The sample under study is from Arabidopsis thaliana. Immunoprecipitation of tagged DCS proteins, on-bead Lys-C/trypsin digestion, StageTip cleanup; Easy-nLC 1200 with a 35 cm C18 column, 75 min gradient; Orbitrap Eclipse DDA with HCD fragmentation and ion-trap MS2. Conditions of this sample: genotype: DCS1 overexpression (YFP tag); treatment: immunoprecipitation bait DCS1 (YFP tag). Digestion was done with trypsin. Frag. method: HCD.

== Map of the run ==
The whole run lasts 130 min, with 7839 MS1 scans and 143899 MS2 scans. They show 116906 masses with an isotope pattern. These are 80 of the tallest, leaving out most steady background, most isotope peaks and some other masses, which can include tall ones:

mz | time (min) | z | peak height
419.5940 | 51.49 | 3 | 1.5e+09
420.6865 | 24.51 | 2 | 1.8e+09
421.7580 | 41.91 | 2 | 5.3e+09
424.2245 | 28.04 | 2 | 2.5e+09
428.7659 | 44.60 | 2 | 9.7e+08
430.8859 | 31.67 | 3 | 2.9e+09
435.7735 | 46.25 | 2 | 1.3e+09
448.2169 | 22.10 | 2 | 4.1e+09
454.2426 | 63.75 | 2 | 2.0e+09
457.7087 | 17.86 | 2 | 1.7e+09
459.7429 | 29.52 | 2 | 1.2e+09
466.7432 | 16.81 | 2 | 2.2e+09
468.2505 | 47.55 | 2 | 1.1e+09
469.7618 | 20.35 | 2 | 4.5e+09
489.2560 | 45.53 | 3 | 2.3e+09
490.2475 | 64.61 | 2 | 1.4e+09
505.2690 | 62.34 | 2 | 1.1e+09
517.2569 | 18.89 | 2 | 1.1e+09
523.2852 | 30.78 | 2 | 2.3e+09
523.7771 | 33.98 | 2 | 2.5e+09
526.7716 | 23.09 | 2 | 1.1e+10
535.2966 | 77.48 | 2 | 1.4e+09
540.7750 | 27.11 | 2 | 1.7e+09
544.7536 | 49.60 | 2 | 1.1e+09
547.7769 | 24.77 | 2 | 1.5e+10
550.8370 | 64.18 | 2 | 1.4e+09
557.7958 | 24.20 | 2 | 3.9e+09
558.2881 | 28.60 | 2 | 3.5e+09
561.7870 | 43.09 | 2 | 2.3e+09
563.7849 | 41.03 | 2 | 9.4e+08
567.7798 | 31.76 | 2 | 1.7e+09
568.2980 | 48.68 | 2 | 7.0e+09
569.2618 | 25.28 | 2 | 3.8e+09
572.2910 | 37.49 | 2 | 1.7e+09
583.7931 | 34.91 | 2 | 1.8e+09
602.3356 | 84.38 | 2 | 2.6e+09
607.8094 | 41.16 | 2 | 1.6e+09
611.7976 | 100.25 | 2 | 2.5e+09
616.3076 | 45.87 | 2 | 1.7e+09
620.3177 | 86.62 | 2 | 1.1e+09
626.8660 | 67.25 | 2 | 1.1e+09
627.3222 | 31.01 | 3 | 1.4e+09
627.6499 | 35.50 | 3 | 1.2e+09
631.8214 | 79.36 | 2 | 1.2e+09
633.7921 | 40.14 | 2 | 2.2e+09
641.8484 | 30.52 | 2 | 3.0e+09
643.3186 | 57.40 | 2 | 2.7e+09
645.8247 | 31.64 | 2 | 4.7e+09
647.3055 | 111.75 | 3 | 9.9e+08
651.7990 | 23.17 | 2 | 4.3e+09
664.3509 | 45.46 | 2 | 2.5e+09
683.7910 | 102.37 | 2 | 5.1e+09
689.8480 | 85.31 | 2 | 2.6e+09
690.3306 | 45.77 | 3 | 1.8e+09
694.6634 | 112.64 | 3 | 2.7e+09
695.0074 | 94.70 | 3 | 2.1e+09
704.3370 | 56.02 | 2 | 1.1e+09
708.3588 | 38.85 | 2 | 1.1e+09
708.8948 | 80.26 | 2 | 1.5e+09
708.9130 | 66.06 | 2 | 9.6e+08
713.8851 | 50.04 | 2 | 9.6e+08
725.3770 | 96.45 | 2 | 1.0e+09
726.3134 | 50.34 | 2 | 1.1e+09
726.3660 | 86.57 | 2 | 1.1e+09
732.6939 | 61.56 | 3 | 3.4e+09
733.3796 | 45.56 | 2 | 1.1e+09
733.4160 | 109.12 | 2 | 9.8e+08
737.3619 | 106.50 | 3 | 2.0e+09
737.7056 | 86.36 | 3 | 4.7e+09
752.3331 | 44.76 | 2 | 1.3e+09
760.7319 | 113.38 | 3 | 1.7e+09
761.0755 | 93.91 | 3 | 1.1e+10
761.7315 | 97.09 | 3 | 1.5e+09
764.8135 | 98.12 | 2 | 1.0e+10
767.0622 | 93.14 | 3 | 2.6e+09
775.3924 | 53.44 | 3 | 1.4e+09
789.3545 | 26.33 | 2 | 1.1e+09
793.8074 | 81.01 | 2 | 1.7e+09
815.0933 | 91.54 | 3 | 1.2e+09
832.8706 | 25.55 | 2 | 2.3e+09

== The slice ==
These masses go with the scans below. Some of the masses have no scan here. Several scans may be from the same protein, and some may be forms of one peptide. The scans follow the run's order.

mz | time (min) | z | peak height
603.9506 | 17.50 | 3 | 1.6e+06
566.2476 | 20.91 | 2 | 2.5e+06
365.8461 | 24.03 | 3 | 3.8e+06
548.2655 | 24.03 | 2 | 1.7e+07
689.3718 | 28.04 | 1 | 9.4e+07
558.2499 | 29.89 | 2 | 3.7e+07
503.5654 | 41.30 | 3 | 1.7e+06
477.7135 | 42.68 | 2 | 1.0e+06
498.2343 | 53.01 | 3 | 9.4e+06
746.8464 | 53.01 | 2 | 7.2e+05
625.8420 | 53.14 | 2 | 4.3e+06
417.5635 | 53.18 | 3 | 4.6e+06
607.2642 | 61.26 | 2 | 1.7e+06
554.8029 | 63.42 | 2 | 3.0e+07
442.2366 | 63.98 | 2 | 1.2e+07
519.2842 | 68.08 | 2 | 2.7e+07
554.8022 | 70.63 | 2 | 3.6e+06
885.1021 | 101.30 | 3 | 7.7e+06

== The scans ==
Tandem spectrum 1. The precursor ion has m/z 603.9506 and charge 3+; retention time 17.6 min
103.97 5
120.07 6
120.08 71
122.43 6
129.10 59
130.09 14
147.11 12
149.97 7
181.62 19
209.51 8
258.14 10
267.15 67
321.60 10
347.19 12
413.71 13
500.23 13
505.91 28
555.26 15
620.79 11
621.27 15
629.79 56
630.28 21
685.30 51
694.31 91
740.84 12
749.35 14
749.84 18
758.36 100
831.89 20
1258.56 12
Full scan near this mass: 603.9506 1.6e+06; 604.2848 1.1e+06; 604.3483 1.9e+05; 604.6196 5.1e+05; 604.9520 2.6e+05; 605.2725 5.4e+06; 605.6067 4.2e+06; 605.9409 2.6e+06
Ion assignments: 147.11 = y1, 347.19 = y3, 413.71 = y7^2, 1258.56 = y11, 629.79 = y11^2, 694.31 = y12^2, 758.36 = y13^2, 505.91 = y13^3, 831.89 = y14^2, 129.10 = y1-H2O, 130.09 = y1-NH3, 258.14 = y2-H2O, 620.79 = y11-H2O^2, 621.27 = y11-NH3^2, 685.30 = y12-H2O^2, 749.35 = y13-H2O^2, 749.84 = y13-NH3^2, 267.15 = a2, 120.08 = imm. F
Proposed peptide: FFKESSEEERGHAEK 99%
Protein: Ferritin-1, chloroplastic (FER1, Q39101)

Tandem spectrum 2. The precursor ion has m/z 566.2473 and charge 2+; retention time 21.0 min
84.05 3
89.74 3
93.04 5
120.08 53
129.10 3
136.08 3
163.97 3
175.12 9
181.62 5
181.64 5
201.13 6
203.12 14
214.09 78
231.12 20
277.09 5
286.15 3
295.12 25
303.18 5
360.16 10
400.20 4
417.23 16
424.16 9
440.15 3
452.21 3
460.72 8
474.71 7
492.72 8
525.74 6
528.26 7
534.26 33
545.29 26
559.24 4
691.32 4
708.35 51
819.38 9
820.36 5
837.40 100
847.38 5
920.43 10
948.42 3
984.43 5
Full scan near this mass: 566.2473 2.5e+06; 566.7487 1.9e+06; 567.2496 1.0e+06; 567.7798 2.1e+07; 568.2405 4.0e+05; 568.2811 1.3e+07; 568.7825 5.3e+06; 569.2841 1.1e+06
Ion assignments: 175.12 = y1, 303.18 = y2, 417.23 = y3, 545.29 = y4, 708.35 = y5, 837.40 = y6, 984.43 = y7, 492.72 = y7^2, 295.12 = b2, 424.16 = b3, 286.15 = y2-NH3, 400.20 = y3-NH3, 528.26 = y4-NH3, 691.32 = y5-NH3, 819.38 = y6-H2O, 920.43 = y7-CH4SO, 460.72 = y7-CH4SO^2, 231.12 = b2-CH4SO, 360.16 = b3-CH4SO, 534.26 = p-CH4SO^2, 277.09 = internal-M[+15.9949]E, 84.05 = imm. E-H2O, 120.08 = imm. F, 136.08 = imm. Y
Proposed peptide: FM[+15.9949]EYQNQR 99%
Protein: Ferritin-1, chloroplastic (FER1, Q39101)

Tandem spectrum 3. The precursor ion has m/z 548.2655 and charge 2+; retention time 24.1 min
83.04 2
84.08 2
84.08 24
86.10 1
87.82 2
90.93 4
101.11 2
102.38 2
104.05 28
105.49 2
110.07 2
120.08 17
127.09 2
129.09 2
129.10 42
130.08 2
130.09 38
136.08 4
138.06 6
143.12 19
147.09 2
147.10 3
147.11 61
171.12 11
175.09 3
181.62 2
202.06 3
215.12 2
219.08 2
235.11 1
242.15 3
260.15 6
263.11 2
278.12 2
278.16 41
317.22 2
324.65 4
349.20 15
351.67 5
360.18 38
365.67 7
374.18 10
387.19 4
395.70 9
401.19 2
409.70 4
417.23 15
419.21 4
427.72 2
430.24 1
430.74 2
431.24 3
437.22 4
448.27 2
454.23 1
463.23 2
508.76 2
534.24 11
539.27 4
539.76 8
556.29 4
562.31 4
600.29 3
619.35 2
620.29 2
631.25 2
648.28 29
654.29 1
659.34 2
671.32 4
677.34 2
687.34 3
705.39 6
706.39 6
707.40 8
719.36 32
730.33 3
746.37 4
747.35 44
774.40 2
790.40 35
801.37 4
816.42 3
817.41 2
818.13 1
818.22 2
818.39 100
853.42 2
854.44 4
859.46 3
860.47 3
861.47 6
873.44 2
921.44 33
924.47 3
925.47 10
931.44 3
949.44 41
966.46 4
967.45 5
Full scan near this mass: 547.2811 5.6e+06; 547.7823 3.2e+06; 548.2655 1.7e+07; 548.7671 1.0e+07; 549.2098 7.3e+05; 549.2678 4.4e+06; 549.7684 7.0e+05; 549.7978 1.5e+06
Ion assignments: 147.11 = y1, 278.16 = y2, 349.20 = y3, 448.27 = y4, 562.31 = y5, 677.34 = y6, 417.23 = y7^2, 263.11 = b2, 419.21 = b3, 534.24 = b4, 648.28 = b5, 324.65 = b5^2, 747.35 = b6, 374.18 = b6^2, 818.39 = b7, 409.70 = b7^2, 949.44 = b8, 129.10 = y1-H2O, 130.09 = y1-NH3, 260.15 = y2-H2O, 431.24 = y4-NH3, 816.42 = y7-NH3, 931.44 = y8-NH3, 631.25 = b5-NH3, 730.33 = b6-NH3, 365.67 = b6-NH3^2, 801.37 = b7-NH3, 401.19 = b7-NH3^2, 235.11 = a2, 620.29 = a5, 719.36 = a6, 790.40 = a7, 921.44 = a8, 539.27 = p-H2O^2, 539.76 = p-NH3^2, 143.12 = internal-VA-CO, 171.12 = internal-VA, 84.08 = imm. K-NH3, 101.11 = imm. K, 104.05 = imm. M, 120.08 = imm. F
Proposed peptide: FDRDNVAMK 99%
Protein: Ferritin-1, chloroplastic (FER1, Q39101)

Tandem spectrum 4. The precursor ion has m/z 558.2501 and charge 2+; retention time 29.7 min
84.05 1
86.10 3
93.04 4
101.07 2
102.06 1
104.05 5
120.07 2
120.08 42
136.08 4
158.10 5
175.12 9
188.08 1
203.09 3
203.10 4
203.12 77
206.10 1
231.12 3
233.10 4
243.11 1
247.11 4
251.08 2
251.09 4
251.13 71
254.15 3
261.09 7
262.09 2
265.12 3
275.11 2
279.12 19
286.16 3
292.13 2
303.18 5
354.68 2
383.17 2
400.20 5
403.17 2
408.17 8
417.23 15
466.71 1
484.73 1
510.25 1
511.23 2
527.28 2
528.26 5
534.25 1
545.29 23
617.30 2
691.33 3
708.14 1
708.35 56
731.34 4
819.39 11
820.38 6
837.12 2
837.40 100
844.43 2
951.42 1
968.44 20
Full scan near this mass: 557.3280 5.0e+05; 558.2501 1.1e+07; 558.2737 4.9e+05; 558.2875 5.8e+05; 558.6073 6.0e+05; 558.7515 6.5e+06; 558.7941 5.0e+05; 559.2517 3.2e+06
Relative to scan 2, this peptide measures about 15.99 Da lighter. The peaks in common include that scan's y1, y2, y3, y4, y5 and y6. Shifted by that mass, divided by the ion's charge: that scan's b2 to 279.12, b3 to 408.17, y7 to 968.44, y7^2 to 484.73.
Ion assignments: 175.12 = y1, 303.18 = y2, 417.23 = y3, 545.29 = y4, 708.35 = y5, 354.68 = y5^2, 837.40 = y6, 968.44 = y7, 484.73 = y7^2, 279.12 = b2, 408.17 = b3, 286.16 = y2-NH3, 400.20 = y3-NH3, 527.28 = y4-H2O, 528.26 = y4-NH3, 691.33 = y5-NH3, 819.39 = y6-H2O, 820.38 = y6-NH3, 951.42 = y7-NH3, 251.13 = a2, 233.10 = internal-ME-CO, 243.11 = internal-QN, 261.09 = internal-ME, 292.13 = internal-YQ, 84.05 = imm. E-H2O, 101.07 = imm. Q, 102.06 = imm. E, 104.05 = imm. M, 120.08 = imm. F, 136.08 = imm. Y
Proposed peptide: FMEYQNQR 99%
Protein: Ferritin-1, chloroplastic (FER1, Q39101)

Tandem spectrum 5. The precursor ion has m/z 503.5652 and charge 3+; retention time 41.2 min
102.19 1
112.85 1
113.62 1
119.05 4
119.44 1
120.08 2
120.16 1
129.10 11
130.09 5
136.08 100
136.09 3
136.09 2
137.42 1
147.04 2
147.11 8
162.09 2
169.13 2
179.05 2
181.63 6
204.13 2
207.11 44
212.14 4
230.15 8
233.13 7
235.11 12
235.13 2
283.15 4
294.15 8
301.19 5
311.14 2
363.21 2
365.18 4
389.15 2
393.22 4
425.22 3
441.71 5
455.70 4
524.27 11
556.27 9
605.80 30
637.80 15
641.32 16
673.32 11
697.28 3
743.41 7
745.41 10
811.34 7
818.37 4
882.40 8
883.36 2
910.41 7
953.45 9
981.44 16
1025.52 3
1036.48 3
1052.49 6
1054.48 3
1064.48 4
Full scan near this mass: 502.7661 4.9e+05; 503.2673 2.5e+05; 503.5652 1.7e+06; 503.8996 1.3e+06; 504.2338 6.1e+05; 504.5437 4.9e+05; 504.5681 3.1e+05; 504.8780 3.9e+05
Ion assignments: 147.11 = y1, 294.15 = y2, 365.18 = y3, 425.22 = y7^2, 556.27 = y9^2, 637.80 = y10^2, 673.32 = y11^2, 235.11 = b2, 129.10 = y1-H2O, 130.09 = y1-NH3, 230.15 = y2-CH4SO, 301.19 = y3-CH4SO, 393.22 = y7-CH4SO^2, 524.27 = y9-CH4SO^2, 605.80 = y10-CH4SO^2, 641.32 = y11-CH4SO^2, 207.11 = a2, 283.15 = internal-YF-CO, 311.14 = internal-YF, 120.08 = imm. F, 136.08 = imm. Y
Proposed peptide: YAYFDRDNVAM[+15.9949]K 99%
Protein: Ferritin-1, chloroplastic (FER1, Q39101)

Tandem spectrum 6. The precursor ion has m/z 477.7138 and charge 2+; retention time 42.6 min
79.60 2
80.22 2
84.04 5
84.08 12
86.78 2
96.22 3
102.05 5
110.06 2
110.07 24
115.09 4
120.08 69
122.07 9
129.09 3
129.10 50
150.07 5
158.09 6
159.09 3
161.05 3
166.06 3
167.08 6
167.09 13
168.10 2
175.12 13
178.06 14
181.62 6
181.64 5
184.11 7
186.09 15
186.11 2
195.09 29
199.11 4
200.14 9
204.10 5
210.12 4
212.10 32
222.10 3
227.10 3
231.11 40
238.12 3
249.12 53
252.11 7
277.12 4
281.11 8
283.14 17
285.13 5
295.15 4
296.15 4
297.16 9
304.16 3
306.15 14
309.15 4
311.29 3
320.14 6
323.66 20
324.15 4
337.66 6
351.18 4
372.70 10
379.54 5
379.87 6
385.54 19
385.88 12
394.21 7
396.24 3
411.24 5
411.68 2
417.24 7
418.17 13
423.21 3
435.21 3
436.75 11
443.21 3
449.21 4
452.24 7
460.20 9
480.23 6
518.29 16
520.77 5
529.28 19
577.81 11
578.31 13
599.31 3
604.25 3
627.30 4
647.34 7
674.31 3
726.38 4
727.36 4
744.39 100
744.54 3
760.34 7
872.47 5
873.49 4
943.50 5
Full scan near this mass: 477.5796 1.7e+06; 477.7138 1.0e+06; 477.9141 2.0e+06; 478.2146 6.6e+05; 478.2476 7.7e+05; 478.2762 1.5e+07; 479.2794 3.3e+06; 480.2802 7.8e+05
Ion assignments: 281.11 = y2, 418.17 = y3, 604.25 = y4, 760.34 = y6, 449.21 = y7^2, 195.09 = b2, 252.11 = b3, 351.18 = b4, 674.31 = b6, 337.66 = b6^2, 167.09 = a2, 423.21 = internal-VWH, 480.23 = internal-HGVW, 110.07 = imm. H, 120.08 = imm. F, 159.09 = imm. W
Proposed peptide: GHGVWHFD 65%; or other 35%
Protein: Ferritin-1, chloroplastic (FER1, Q39101) (or a close relative), if the peptide is right

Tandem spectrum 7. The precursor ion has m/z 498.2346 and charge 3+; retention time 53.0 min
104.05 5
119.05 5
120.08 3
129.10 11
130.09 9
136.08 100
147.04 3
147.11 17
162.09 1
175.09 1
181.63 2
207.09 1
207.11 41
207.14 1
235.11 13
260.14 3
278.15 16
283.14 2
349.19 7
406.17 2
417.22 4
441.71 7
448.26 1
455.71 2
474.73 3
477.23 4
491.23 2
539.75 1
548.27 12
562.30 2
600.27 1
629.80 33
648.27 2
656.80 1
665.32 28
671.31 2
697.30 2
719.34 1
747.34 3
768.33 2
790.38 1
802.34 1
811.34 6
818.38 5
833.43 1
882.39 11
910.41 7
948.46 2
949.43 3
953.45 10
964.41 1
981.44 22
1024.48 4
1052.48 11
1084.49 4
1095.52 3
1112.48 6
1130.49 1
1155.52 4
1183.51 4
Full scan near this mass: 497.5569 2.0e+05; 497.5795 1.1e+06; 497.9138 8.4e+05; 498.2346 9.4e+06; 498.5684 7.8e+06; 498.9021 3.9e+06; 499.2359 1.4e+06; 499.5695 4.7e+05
Relative to scan 5, this peptide measures about 15.99 Da lighter. The peaks in common include scan 5's b2 and y1. Shifted by that mass, divided by the ion's charge: scan 5's y2 to 278.15, y3 to 349.19, y7^2 to 417.22, y9^2 to 548.27, y10^2 to 629.80.
Ion assignments: 147.11 = y1, 278.15 = y2, 349.19 = y3, 448.26 = y4, 562.30 = y5, 833.43 = y7, 417.22 = y7^2, 948.46 = y8, 474.73 = y8^2, 1095.52 = y9, 548.27 = y9^2, 629.80 = y10^2, 665.32 = y11^2, 235.11 = b2, 129.10 = y1-H2O, 130.09 = y1-NH3, 260.14 = y2-H2O, 539.75 = y9-NH3^2, 656.80 = y11-NH3^2, 207.11 = a2, 104.05 = imm. M, 120.08 = imm. F, 136.08 = imm. Y
Proposed peptide: YAYFDRDNVAMK 99%
Protein: Ferritin-1, chloroplastic (FER1, Q39101)

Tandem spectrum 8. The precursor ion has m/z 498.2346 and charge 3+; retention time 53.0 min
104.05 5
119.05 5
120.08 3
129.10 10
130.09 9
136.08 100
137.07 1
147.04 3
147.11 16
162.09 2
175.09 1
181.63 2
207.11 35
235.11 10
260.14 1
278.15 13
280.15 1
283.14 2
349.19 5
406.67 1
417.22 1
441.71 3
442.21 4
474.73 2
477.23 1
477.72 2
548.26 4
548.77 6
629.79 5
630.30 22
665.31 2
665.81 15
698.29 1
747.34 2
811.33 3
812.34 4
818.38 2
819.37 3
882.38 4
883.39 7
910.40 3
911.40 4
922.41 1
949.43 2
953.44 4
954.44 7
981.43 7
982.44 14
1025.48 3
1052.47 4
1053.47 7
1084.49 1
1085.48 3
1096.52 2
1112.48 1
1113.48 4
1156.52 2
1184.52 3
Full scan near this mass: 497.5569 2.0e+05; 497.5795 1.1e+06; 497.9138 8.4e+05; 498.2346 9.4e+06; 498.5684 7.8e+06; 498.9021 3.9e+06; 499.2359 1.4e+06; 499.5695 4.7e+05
Same precursor as scan 7 and at about the same time. The peaks in common include that scan's y1, y2, y3, y7^2, y8^2, y9^2, y10^2 and y11^2.
Ion assignments: 147.11 = y1, 278.15 = y2, 349.19 = y3, 417.22 = y7^2, 474.73 = y8^2, 548.26 = y9^2, 629.79 = y10^2, 665.31 = y11^2, 235.11 = b2, 129.10 = y1-H2O, 130.09 = y1-NH3, 260.14 = y2-H2O, 207.11 = a2, 104.05 = imm. M, 120.08 = imm. F, 136.08 = imm. Y
Proposed peptide: YAYFDRDNVAMK 99%
Protein: Ferritin-1, chloroplastic (FER1, Q39101)

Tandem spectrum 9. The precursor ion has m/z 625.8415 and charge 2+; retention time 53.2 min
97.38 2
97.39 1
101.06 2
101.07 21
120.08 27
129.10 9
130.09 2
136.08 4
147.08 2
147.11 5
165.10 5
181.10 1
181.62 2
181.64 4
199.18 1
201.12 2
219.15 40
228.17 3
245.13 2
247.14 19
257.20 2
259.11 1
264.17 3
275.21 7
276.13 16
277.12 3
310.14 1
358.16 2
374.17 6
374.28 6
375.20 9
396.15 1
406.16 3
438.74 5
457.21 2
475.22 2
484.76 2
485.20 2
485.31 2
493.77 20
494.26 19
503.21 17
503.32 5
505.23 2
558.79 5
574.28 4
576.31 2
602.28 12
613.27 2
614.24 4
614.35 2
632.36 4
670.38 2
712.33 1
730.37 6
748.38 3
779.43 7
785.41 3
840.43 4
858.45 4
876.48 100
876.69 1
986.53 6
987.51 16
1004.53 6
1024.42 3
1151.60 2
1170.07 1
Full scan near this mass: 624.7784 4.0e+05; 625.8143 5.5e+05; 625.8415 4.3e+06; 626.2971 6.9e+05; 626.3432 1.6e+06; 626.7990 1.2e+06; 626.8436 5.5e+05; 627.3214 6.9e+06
Ion assignments: 147.11 = y1, 275.21 = y2, 374.28 = y3, 503.32 = y4, 632.36 = y5, 779.43 = y6, 876.48 = y7, 438.74 = y7^2, 1004.53 = y8, 1151.60 = y9, 576.31 = y9^2, 247.14 = b2, 375.20 = b3, 129.10 = y1-H2O, 130.09 = y1-NH3, 257.20 = y2-H2O, 485.31 = y4-H2O, 614.35 = y5-H2O, 986.53 = y8-H2O, 987.51 = y8-NH3, 493.77 = y8-H2O^2, 494.26 = y8-NH3^2, 219.15 = a2, 228.17 = internal-VK, 245.13 = internal-PF, 276.13 = internal-FQ, 277.12 = internal-FE, 358.16 = internal-EEV, 374.17 = internal-PFE, 406.16 = internal-FEE, 503.21 = internal-PFEE, 505.23 = internal-FEEV, 602.28 = internal-PFEEV, 730.37 = internal-PFEEVK, 101.07 = imm. Q, 120.08 = imm. F
Proposed peptide: VFQPFEEVKK 99%
Protein: Ferritin-1, chloroplastic (FER1, Q39101)

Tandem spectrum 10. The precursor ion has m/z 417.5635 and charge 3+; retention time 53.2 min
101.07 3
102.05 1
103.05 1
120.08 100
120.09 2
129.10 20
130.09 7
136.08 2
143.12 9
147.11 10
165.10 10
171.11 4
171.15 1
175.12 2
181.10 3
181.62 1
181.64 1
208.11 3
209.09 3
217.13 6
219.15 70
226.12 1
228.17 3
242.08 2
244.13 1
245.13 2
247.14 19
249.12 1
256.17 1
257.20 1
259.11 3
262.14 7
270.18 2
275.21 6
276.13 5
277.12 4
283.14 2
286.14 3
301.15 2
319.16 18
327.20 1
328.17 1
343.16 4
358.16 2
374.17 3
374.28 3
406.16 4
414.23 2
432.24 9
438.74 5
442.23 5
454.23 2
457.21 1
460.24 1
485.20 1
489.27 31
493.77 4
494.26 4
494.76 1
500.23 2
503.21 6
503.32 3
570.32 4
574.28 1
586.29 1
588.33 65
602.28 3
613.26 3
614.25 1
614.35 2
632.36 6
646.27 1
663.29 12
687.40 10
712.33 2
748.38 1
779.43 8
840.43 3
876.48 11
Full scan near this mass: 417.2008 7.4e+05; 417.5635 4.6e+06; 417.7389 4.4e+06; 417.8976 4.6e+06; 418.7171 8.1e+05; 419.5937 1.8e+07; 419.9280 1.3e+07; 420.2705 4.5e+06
The same neutral mass as scan 9, in a different charge state and at about the same time. Recurring here: scan 9's y1, y2, y3, y4, y5, y6, y7 and y7^2.
Ion assignments: 147.11 = y1, 275.21 = y2, 374.28 = y3, 503.32 = y4, 632.36 = y5, 779.43 = y6, 876.48 = y7, 438.74 = y7^2, 247.14 = b2, 129.10 = y1-H2O, 130.09 = y1-NH3, 257.20 = y2-H2O, 614.35 = y5-H2O, 493.77 = y8-H2O^2, 494.26 = y8-NH3^2, 219.15 = a2, 217.13 = internal-PF-CO, 226.12 = internal-QP, 228.17 = internal-VK, 245.13 = internal-PF, 249.12 = internal-FE-CO, 259.11 = internal-FE-H2O, 276.13 = internal-FQ, 277.12 = internal-FE, 358.16 = internal-EEV, 374.17 = internal-PFE, 406.16 = internal-FEE, 503.21 = internal-PFEE, 602.28 = internal-PFEEV, 101.07 = imm. Q, 102.05 = imm. E, 120.08 = imm. F
Proposed peptide: VFQPFEEVKK 99%
Protein: Ferritin-1, chloroplastic (FER1, Q39101)

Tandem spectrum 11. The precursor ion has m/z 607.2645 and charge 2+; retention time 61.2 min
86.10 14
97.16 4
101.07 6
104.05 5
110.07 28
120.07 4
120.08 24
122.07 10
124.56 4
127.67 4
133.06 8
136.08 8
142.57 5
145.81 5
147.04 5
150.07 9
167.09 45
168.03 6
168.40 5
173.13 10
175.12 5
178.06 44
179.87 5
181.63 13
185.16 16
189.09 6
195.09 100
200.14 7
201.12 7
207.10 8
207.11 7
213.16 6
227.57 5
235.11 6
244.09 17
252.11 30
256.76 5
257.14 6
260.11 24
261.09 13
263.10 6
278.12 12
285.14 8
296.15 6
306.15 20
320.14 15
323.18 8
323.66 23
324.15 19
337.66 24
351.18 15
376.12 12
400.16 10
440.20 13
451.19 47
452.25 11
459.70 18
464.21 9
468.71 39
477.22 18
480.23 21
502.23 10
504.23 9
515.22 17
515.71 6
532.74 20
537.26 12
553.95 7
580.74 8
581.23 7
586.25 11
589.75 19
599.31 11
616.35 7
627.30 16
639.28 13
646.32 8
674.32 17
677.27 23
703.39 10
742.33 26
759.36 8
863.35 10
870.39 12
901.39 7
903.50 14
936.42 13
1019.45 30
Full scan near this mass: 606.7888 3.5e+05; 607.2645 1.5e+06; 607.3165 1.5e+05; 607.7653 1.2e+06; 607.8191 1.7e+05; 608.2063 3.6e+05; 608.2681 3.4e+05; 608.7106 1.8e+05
Ion assignments: 278.12 = y2, 677.27 = y5, 863.35 = y6, 1019.45 = y8, 195.09 = b2, 252.11 = b3, 351.18 = b4, 537.26 = b5, 674.32 = b6, 337.66 = b6^2, 936.42 = b8, 468.71 = b8^2, 532.74 = b9^2, 260.11 = y2-H2O, 261.09 = y2-NH3, 376.12 = y3-NH3, 459.70 = b8-H2O^2, 167.09 = a2, 323.18 = a4, 646.32 = a6, 400.16 = internal-HFD, 480.23 = internal-HGVW, 101.07 = imm. Q, 104.05 = imm. M, 110.07 = imm. H, 120.08 = imm. F
Proposed peptide: GHGVWHFDQM 99%
Protein: Ferritin-1, chloroplastic (FER1, Q39101) (or a close relative)

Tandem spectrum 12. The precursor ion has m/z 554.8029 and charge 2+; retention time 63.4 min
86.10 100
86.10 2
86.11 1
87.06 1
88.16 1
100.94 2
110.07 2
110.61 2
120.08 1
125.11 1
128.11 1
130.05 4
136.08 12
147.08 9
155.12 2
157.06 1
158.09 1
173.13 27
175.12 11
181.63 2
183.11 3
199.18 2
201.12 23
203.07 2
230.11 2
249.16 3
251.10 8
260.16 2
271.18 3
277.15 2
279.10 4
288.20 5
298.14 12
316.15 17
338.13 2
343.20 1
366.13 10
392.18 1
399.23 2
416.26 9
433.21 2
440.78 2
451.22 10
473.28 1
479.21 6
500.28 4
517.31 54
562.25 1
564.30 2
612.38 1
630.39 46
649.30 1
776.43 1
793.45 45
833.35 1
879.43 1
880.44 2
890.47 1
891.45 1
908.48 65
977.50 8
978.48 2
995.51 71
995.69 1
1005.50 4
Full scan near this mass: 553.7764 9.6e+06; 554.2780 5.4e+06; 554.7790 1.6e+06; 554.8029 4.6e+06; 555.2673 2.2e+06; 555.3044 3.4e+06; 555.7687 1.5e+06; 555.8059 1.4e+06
Ion assignments: 175.12 = y1, 288.20 = y2, 416.26 = y3, 517.31 = y4, 630.39 = y5, 793.45 = y6, 908.48 = y7, 995.51 = y8, 201.12 = b2, 316.15 = b3, 479.21 = b4, 158.09 = y1-NH3, 271.18 = y2-NH3, 399.23 = y3-NH3, 500.28 = y4-NH3, 612.38 = y5-H2O, 776.43 = y6-NH3, 890.47 = y7-H2O, 891.45 = y7-NH3, 977.50 = y8-H2O, 978.48 = y8-NH3, 183.11 = b2-H2O, 298.14 = b3-H2O, 173.13 = a2, 451.22 = a4, 203.07 = internal-SD, 230.11 = internal-TQ, 249.16 = internal-YI-CO, 251.10 = internal-DY-CO, 277.15 = internal-YI, 279.10 = internal-DY, 343.20 = internal-ITQ, 366.13 = internal-SDY, 392.18 = internal-DYI, 86.10 = imm. L/I, 136.08 = imm. Y
Proposed peptide: ISDYITQLR 99%
Protein: Ferritin-1, chloroplastic (FER1, Q39101)

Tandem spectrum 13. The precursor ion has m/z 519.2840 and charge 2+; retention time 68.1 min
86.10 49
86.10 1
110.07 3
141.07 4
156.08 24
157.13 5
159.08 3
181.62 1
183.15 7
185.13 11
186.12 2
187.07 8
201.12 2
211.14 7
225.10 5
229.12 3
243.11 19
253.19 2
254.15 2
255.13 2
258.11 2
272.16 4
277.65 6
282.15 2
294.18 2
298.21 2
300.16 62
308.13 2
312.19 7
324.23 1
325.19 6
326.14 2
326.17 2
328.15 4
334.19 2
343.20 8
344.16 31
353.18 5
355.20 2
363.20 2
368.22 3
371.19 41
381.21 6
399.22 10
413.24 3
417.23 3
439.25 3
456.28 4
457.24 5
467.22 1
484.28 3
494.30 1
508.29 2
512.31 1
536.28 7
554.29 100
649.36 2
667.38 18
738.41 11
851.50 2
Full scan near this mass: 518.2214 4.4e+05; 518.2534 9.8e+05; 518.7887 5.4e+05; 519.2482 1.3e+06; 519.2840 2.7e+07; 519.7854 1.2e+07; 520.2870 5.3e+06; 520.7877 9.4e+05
Ion assignments: 156.08 = y1, 243.11 = y2, 344.16 = y3, 457.24 = y4, 554.29 = y5, 277.65 = y5^2, 667.38 = y6, 334.19 = y6^2, 738.41 = y7, 851.50 = y8, 187.07 = b2, 300.16 = b3, 371.19 = b4, 484.28 = b5, 225.10 = y2-H2O, 326.14 = y3-H2O, 536.28 = y5-H2O, 649.36 = y6-H2O, 325.19 = y6-H2O^2, 282.15 = b3-H2O, 353.18 = b4-H2O, 159.08 = a2, 272.16 = a3, 343.20 = a4, 456.28 = a5, 157.13 = internal-LA-CO, 183.15 = internal-IP-CO, 185.13 = internal-LA, 201.12 = internal-DL-CO, 211.14 = internal-IP, 229.12 = internal-DL, 294.18 = internal-PIT-H2O, 298.21 = internal-LAI, 312.19 = internal-PIT, 324.23 = internal-IPI, 399.22 = internal-PITS, 413.24 = internal-DLAI, 86.10 = imm. L/I, 110.07 = imm. H
Proposed peptide: ADLAIPITSH 99%
Protein: Ferritin-1, chloroplastic (FER1, Q39101)

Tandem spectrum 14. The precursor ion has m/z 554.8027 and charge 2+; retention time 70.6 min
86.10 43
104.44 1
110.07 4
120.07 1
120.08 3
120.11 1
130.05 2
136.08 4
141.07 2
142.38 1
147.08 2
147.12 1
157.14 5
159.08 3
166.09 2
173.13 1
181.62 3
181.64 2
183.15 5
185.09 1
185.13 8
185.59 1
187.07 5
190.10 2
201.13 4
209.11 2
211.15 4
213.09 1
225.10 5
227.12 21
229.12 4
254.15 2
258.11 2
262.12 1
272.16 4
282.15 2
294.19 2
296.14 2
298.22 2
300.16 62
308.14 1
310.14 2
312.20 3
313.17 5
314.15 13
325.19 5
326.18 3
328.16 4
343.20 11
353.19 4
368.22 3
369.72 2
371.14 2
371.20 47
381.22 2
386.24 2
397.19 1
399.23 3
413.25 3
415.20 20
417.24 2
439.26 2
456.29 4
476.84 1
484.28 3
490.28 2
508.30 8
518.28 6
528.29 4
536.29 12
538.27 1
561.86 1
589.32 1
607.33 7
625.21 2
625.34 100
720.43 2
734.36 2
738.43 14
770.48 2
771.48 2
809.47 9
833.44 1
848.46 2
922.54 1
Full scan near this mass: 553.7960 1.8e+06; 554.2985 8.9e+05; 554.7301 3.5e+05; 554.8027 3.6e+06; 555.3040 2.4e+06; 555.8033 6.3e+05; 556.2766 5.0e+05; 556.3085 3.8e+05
Against scan 13, this peptide measures about 71.04 Da heavier. The peaks in common include scan 13's b2, b3, b4 and b5. Moved by the same mass: scan 13's y1 to 227.12 (y2 here), y2 to 314.15 (y3 here), y3 to 415.20 (y4 here), y4 to 528.29 (y5 here), y5 to 625.34 (y6 here).
Ion assignments: 227.12 = y2, 314.15 = y3, 415.20 = y4, 528.29 = y5, 625.34 = y6, 313.17 = y6^2, 738.43 = y7, 369.72 = y7^2, 809.47 = y8, 187.07 = b2, 300.16 = b3, 371.20 = b4, 484.28 = b5, 209.11 = y2-H2O, 296.14 = y3-H2O, 397.19 = y4-H2O, 607.33 = y6-H2O, 282.15 = b3-H2O, 353.19 = b4-H2O, 159.08 = a2, 272.16 = a3, 343.20 = a4, 456.29 = a5, 157.14 = internal-LA-CO, 183.15 = internal-IP-CO, 185.13 = internal-LA, 201.13 = internal-DL-CO, 211.15 = internal-IP, 225.10 = internal-SH, 229.12 = internal-DL, 294.19 = internal-PIT-H2O, 298.22 = internal-LAI, 312.20 = internal-PIT, 399.23 = internal-PITS, 413.25 = internal-DLAI, 536.29 = internal-PITSH, 86.10 = imm. L/I, 110.07 = imm. H
Proposed peptide: ADLAIPITSHA 99%
Protein: Ferritin-1, chloroplastic (FER1, Q39101)

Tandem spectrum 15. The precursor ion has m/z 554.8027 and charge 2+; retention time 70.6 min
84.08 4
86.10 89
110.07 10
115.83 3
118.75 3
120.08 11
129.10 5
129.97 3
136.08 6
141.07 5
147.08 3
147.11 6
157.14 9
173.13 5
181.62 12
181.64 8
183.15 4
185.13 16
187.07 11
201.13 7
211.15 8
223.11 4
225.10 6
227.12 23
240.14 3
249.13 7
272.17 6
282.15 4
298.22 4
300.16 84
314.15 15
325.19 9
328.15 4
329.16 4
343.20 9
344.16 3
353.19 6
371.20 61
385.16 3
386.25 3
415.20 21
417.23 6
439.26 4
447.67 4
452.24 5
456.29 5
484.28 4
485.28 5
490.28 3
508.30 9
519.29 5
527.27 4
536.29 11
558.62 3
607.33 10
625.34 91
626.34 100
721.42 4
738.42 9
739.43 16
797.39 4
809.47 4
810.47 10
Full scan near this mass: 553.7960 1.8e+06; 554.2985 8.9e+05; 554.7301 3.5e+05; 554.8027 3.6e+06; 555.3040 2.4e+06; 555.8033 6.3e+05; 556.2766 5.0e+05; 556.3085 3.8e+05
The same precursor as scan 14 and at about the same time. Shared peaks include that scan's b4, b5, y2, y3, y4, y6, y7 and y8.
Ion assignments: 227.12 = y2, 314.15 = y3, 415.20 = y4, 625.34 = y6, 738.42 = y7, 809.47 = y8, 519.29 = y10^2, 187.07 = b2, 300.16 = b3, 371.20 = b4, 484.28 = b5, 607.33 = y6-H2O, 282.15 = b3-H2O, 353.19 = b4-H2O, 272.17 = a3, 343.20 = a4, 456.29 = a5, 157.14 = internal-LA-CO, 183.15 = internal-IP-CO, 185.13 = internal-LA, 211.15 = internal-IP, 225.10 = internal-SH, 298.22 = internal-LAI, 536.29 = internal-PITSH, 86.10 = imm. L/I, 110.07 = imm. H
Proposed peptide: ADLAIPITSHA 99%
Protein: Ferritin-1, chloroplastic (FER1, Q39101)

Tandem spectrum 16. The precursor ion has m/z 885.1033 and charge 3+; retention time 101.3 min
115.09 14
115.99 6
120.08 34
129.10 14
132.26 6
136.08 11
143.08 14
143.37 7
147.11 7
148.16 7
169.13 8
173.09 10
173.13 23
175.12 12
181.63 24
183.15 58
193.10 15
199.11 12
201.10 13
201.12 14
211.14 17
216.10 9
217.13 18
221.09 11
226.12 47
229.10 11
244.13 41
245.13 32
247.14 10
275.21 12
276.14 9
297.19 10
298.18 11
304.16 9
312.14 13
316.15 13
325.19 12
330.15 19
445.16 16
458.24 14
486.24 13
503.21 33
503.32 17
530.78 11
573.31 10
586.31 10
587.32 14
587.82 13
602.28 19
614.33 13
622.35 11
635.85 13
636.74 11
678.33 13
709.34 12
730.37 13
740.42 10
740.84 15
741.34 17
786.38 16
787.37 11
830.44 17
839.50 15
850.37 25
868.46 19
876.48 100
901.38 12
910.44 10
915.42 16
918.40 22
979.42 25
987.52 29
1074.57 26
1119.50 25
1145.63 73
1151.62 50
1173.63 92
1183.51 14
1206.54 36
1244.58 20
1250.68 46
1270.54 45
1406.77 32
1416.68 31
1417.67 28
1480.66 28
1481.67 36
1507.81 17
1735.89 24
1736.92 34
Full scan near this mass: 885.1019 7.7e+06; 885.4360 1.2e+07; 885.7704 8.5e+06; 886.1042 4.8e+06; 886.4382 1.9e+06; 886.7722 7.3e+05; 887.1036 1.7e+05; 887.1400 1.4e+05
Compared with scan 10, the neutral mass is about 1402.62 Da heavier. The peaks in common include that scan's y1, y2, y4 and y7.
Ion assignments: 147.11 = y1, 275.21 = y2, 503.32 = y4, 876.48 = y7, 1151.62 = y9, 1250.68 = y10, 1406.77 = y12, 1507.81 = y13, 1735.89 = y15, 868.46 = y15^2, 143.08 = b2, 244.13 = b3, 787.37 = b8, 918.40 = b9, 129.10 = y1-H2O, 987.52 = y8-NH3, 226.12 = b3-H2O, 325.19 = b4-H2O, 901.38 = b9-NH3, 115.09 = a2, 312.14 = internal-PMT-H2O, 316.15 = internal-TVD, 330.15 = internal-PMT, 486.24 = internal-PMTGV, 503.21 = internal-PFEE, 602.28 = internal-PFEEV, 120.08 = imm. F
Proposed peptide: AATVDTNNMPMTGVVFQPFEEVKK 99%
Protein: Ferritin-1, chloroplastic (FER1, Q39101)

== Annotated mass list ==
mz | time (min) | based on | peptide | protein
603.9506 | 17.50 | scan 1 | FFKESSEEERGHAEK | FER1
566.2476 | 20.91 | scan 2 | FM[+15.9949]EYQNQR | FER1
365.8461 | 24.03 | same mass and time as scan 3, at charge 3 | FDRDNVAMK | FER1
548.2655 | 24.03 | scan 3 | FDRDNVAMK | FER1
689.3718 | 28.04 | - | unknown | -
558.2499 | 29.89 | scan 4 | FMEYQNQR | FER1
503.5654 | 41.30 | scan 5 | YAYFDRDNVAM[+15.9949]K | FER1
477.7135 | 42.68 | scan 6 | GHGVWHFD (uncertain) | FER1 (or a close relative), if the peptide is right
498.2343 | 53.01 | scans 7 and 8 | YAYFDRDNVAMK | FER1
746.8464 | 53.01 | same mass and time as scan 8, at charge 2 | YAYFDRDNVAMK | FER1
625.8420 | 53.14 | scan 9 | VFQPFEEVKK | FER1
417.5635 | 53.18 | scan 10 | VFQPFEEVKK | FER1
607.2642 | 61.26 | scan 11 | GHGVWHFDQM | FER1 (or a close relative)
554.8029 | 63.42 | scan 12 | ISDYITQLR | FER1
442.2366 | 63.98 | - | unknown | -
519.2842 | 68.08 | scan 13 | ADLAIPITSH | FER1
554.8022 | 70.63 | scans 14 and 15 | ADLAIPITSHA | FER1
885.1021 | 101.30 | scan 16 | AATVDTNNMPMTGVVFQPFEEVKK | FER1

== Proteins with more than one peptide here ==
- Scans 1, 2, 3, 4, 5, 7, 8, 9, 10, 11, 12, 13, 14, 15 and 16: 10 peptides of Ferritin-1, chloroplastic (FER1, Q39101). These scans cover residues 49-83, 116-127, 132-154, 230-238 and 243-252 of its 255 residues. 1 of the peptides could also come from a close relative. Scan 6 may belong here too.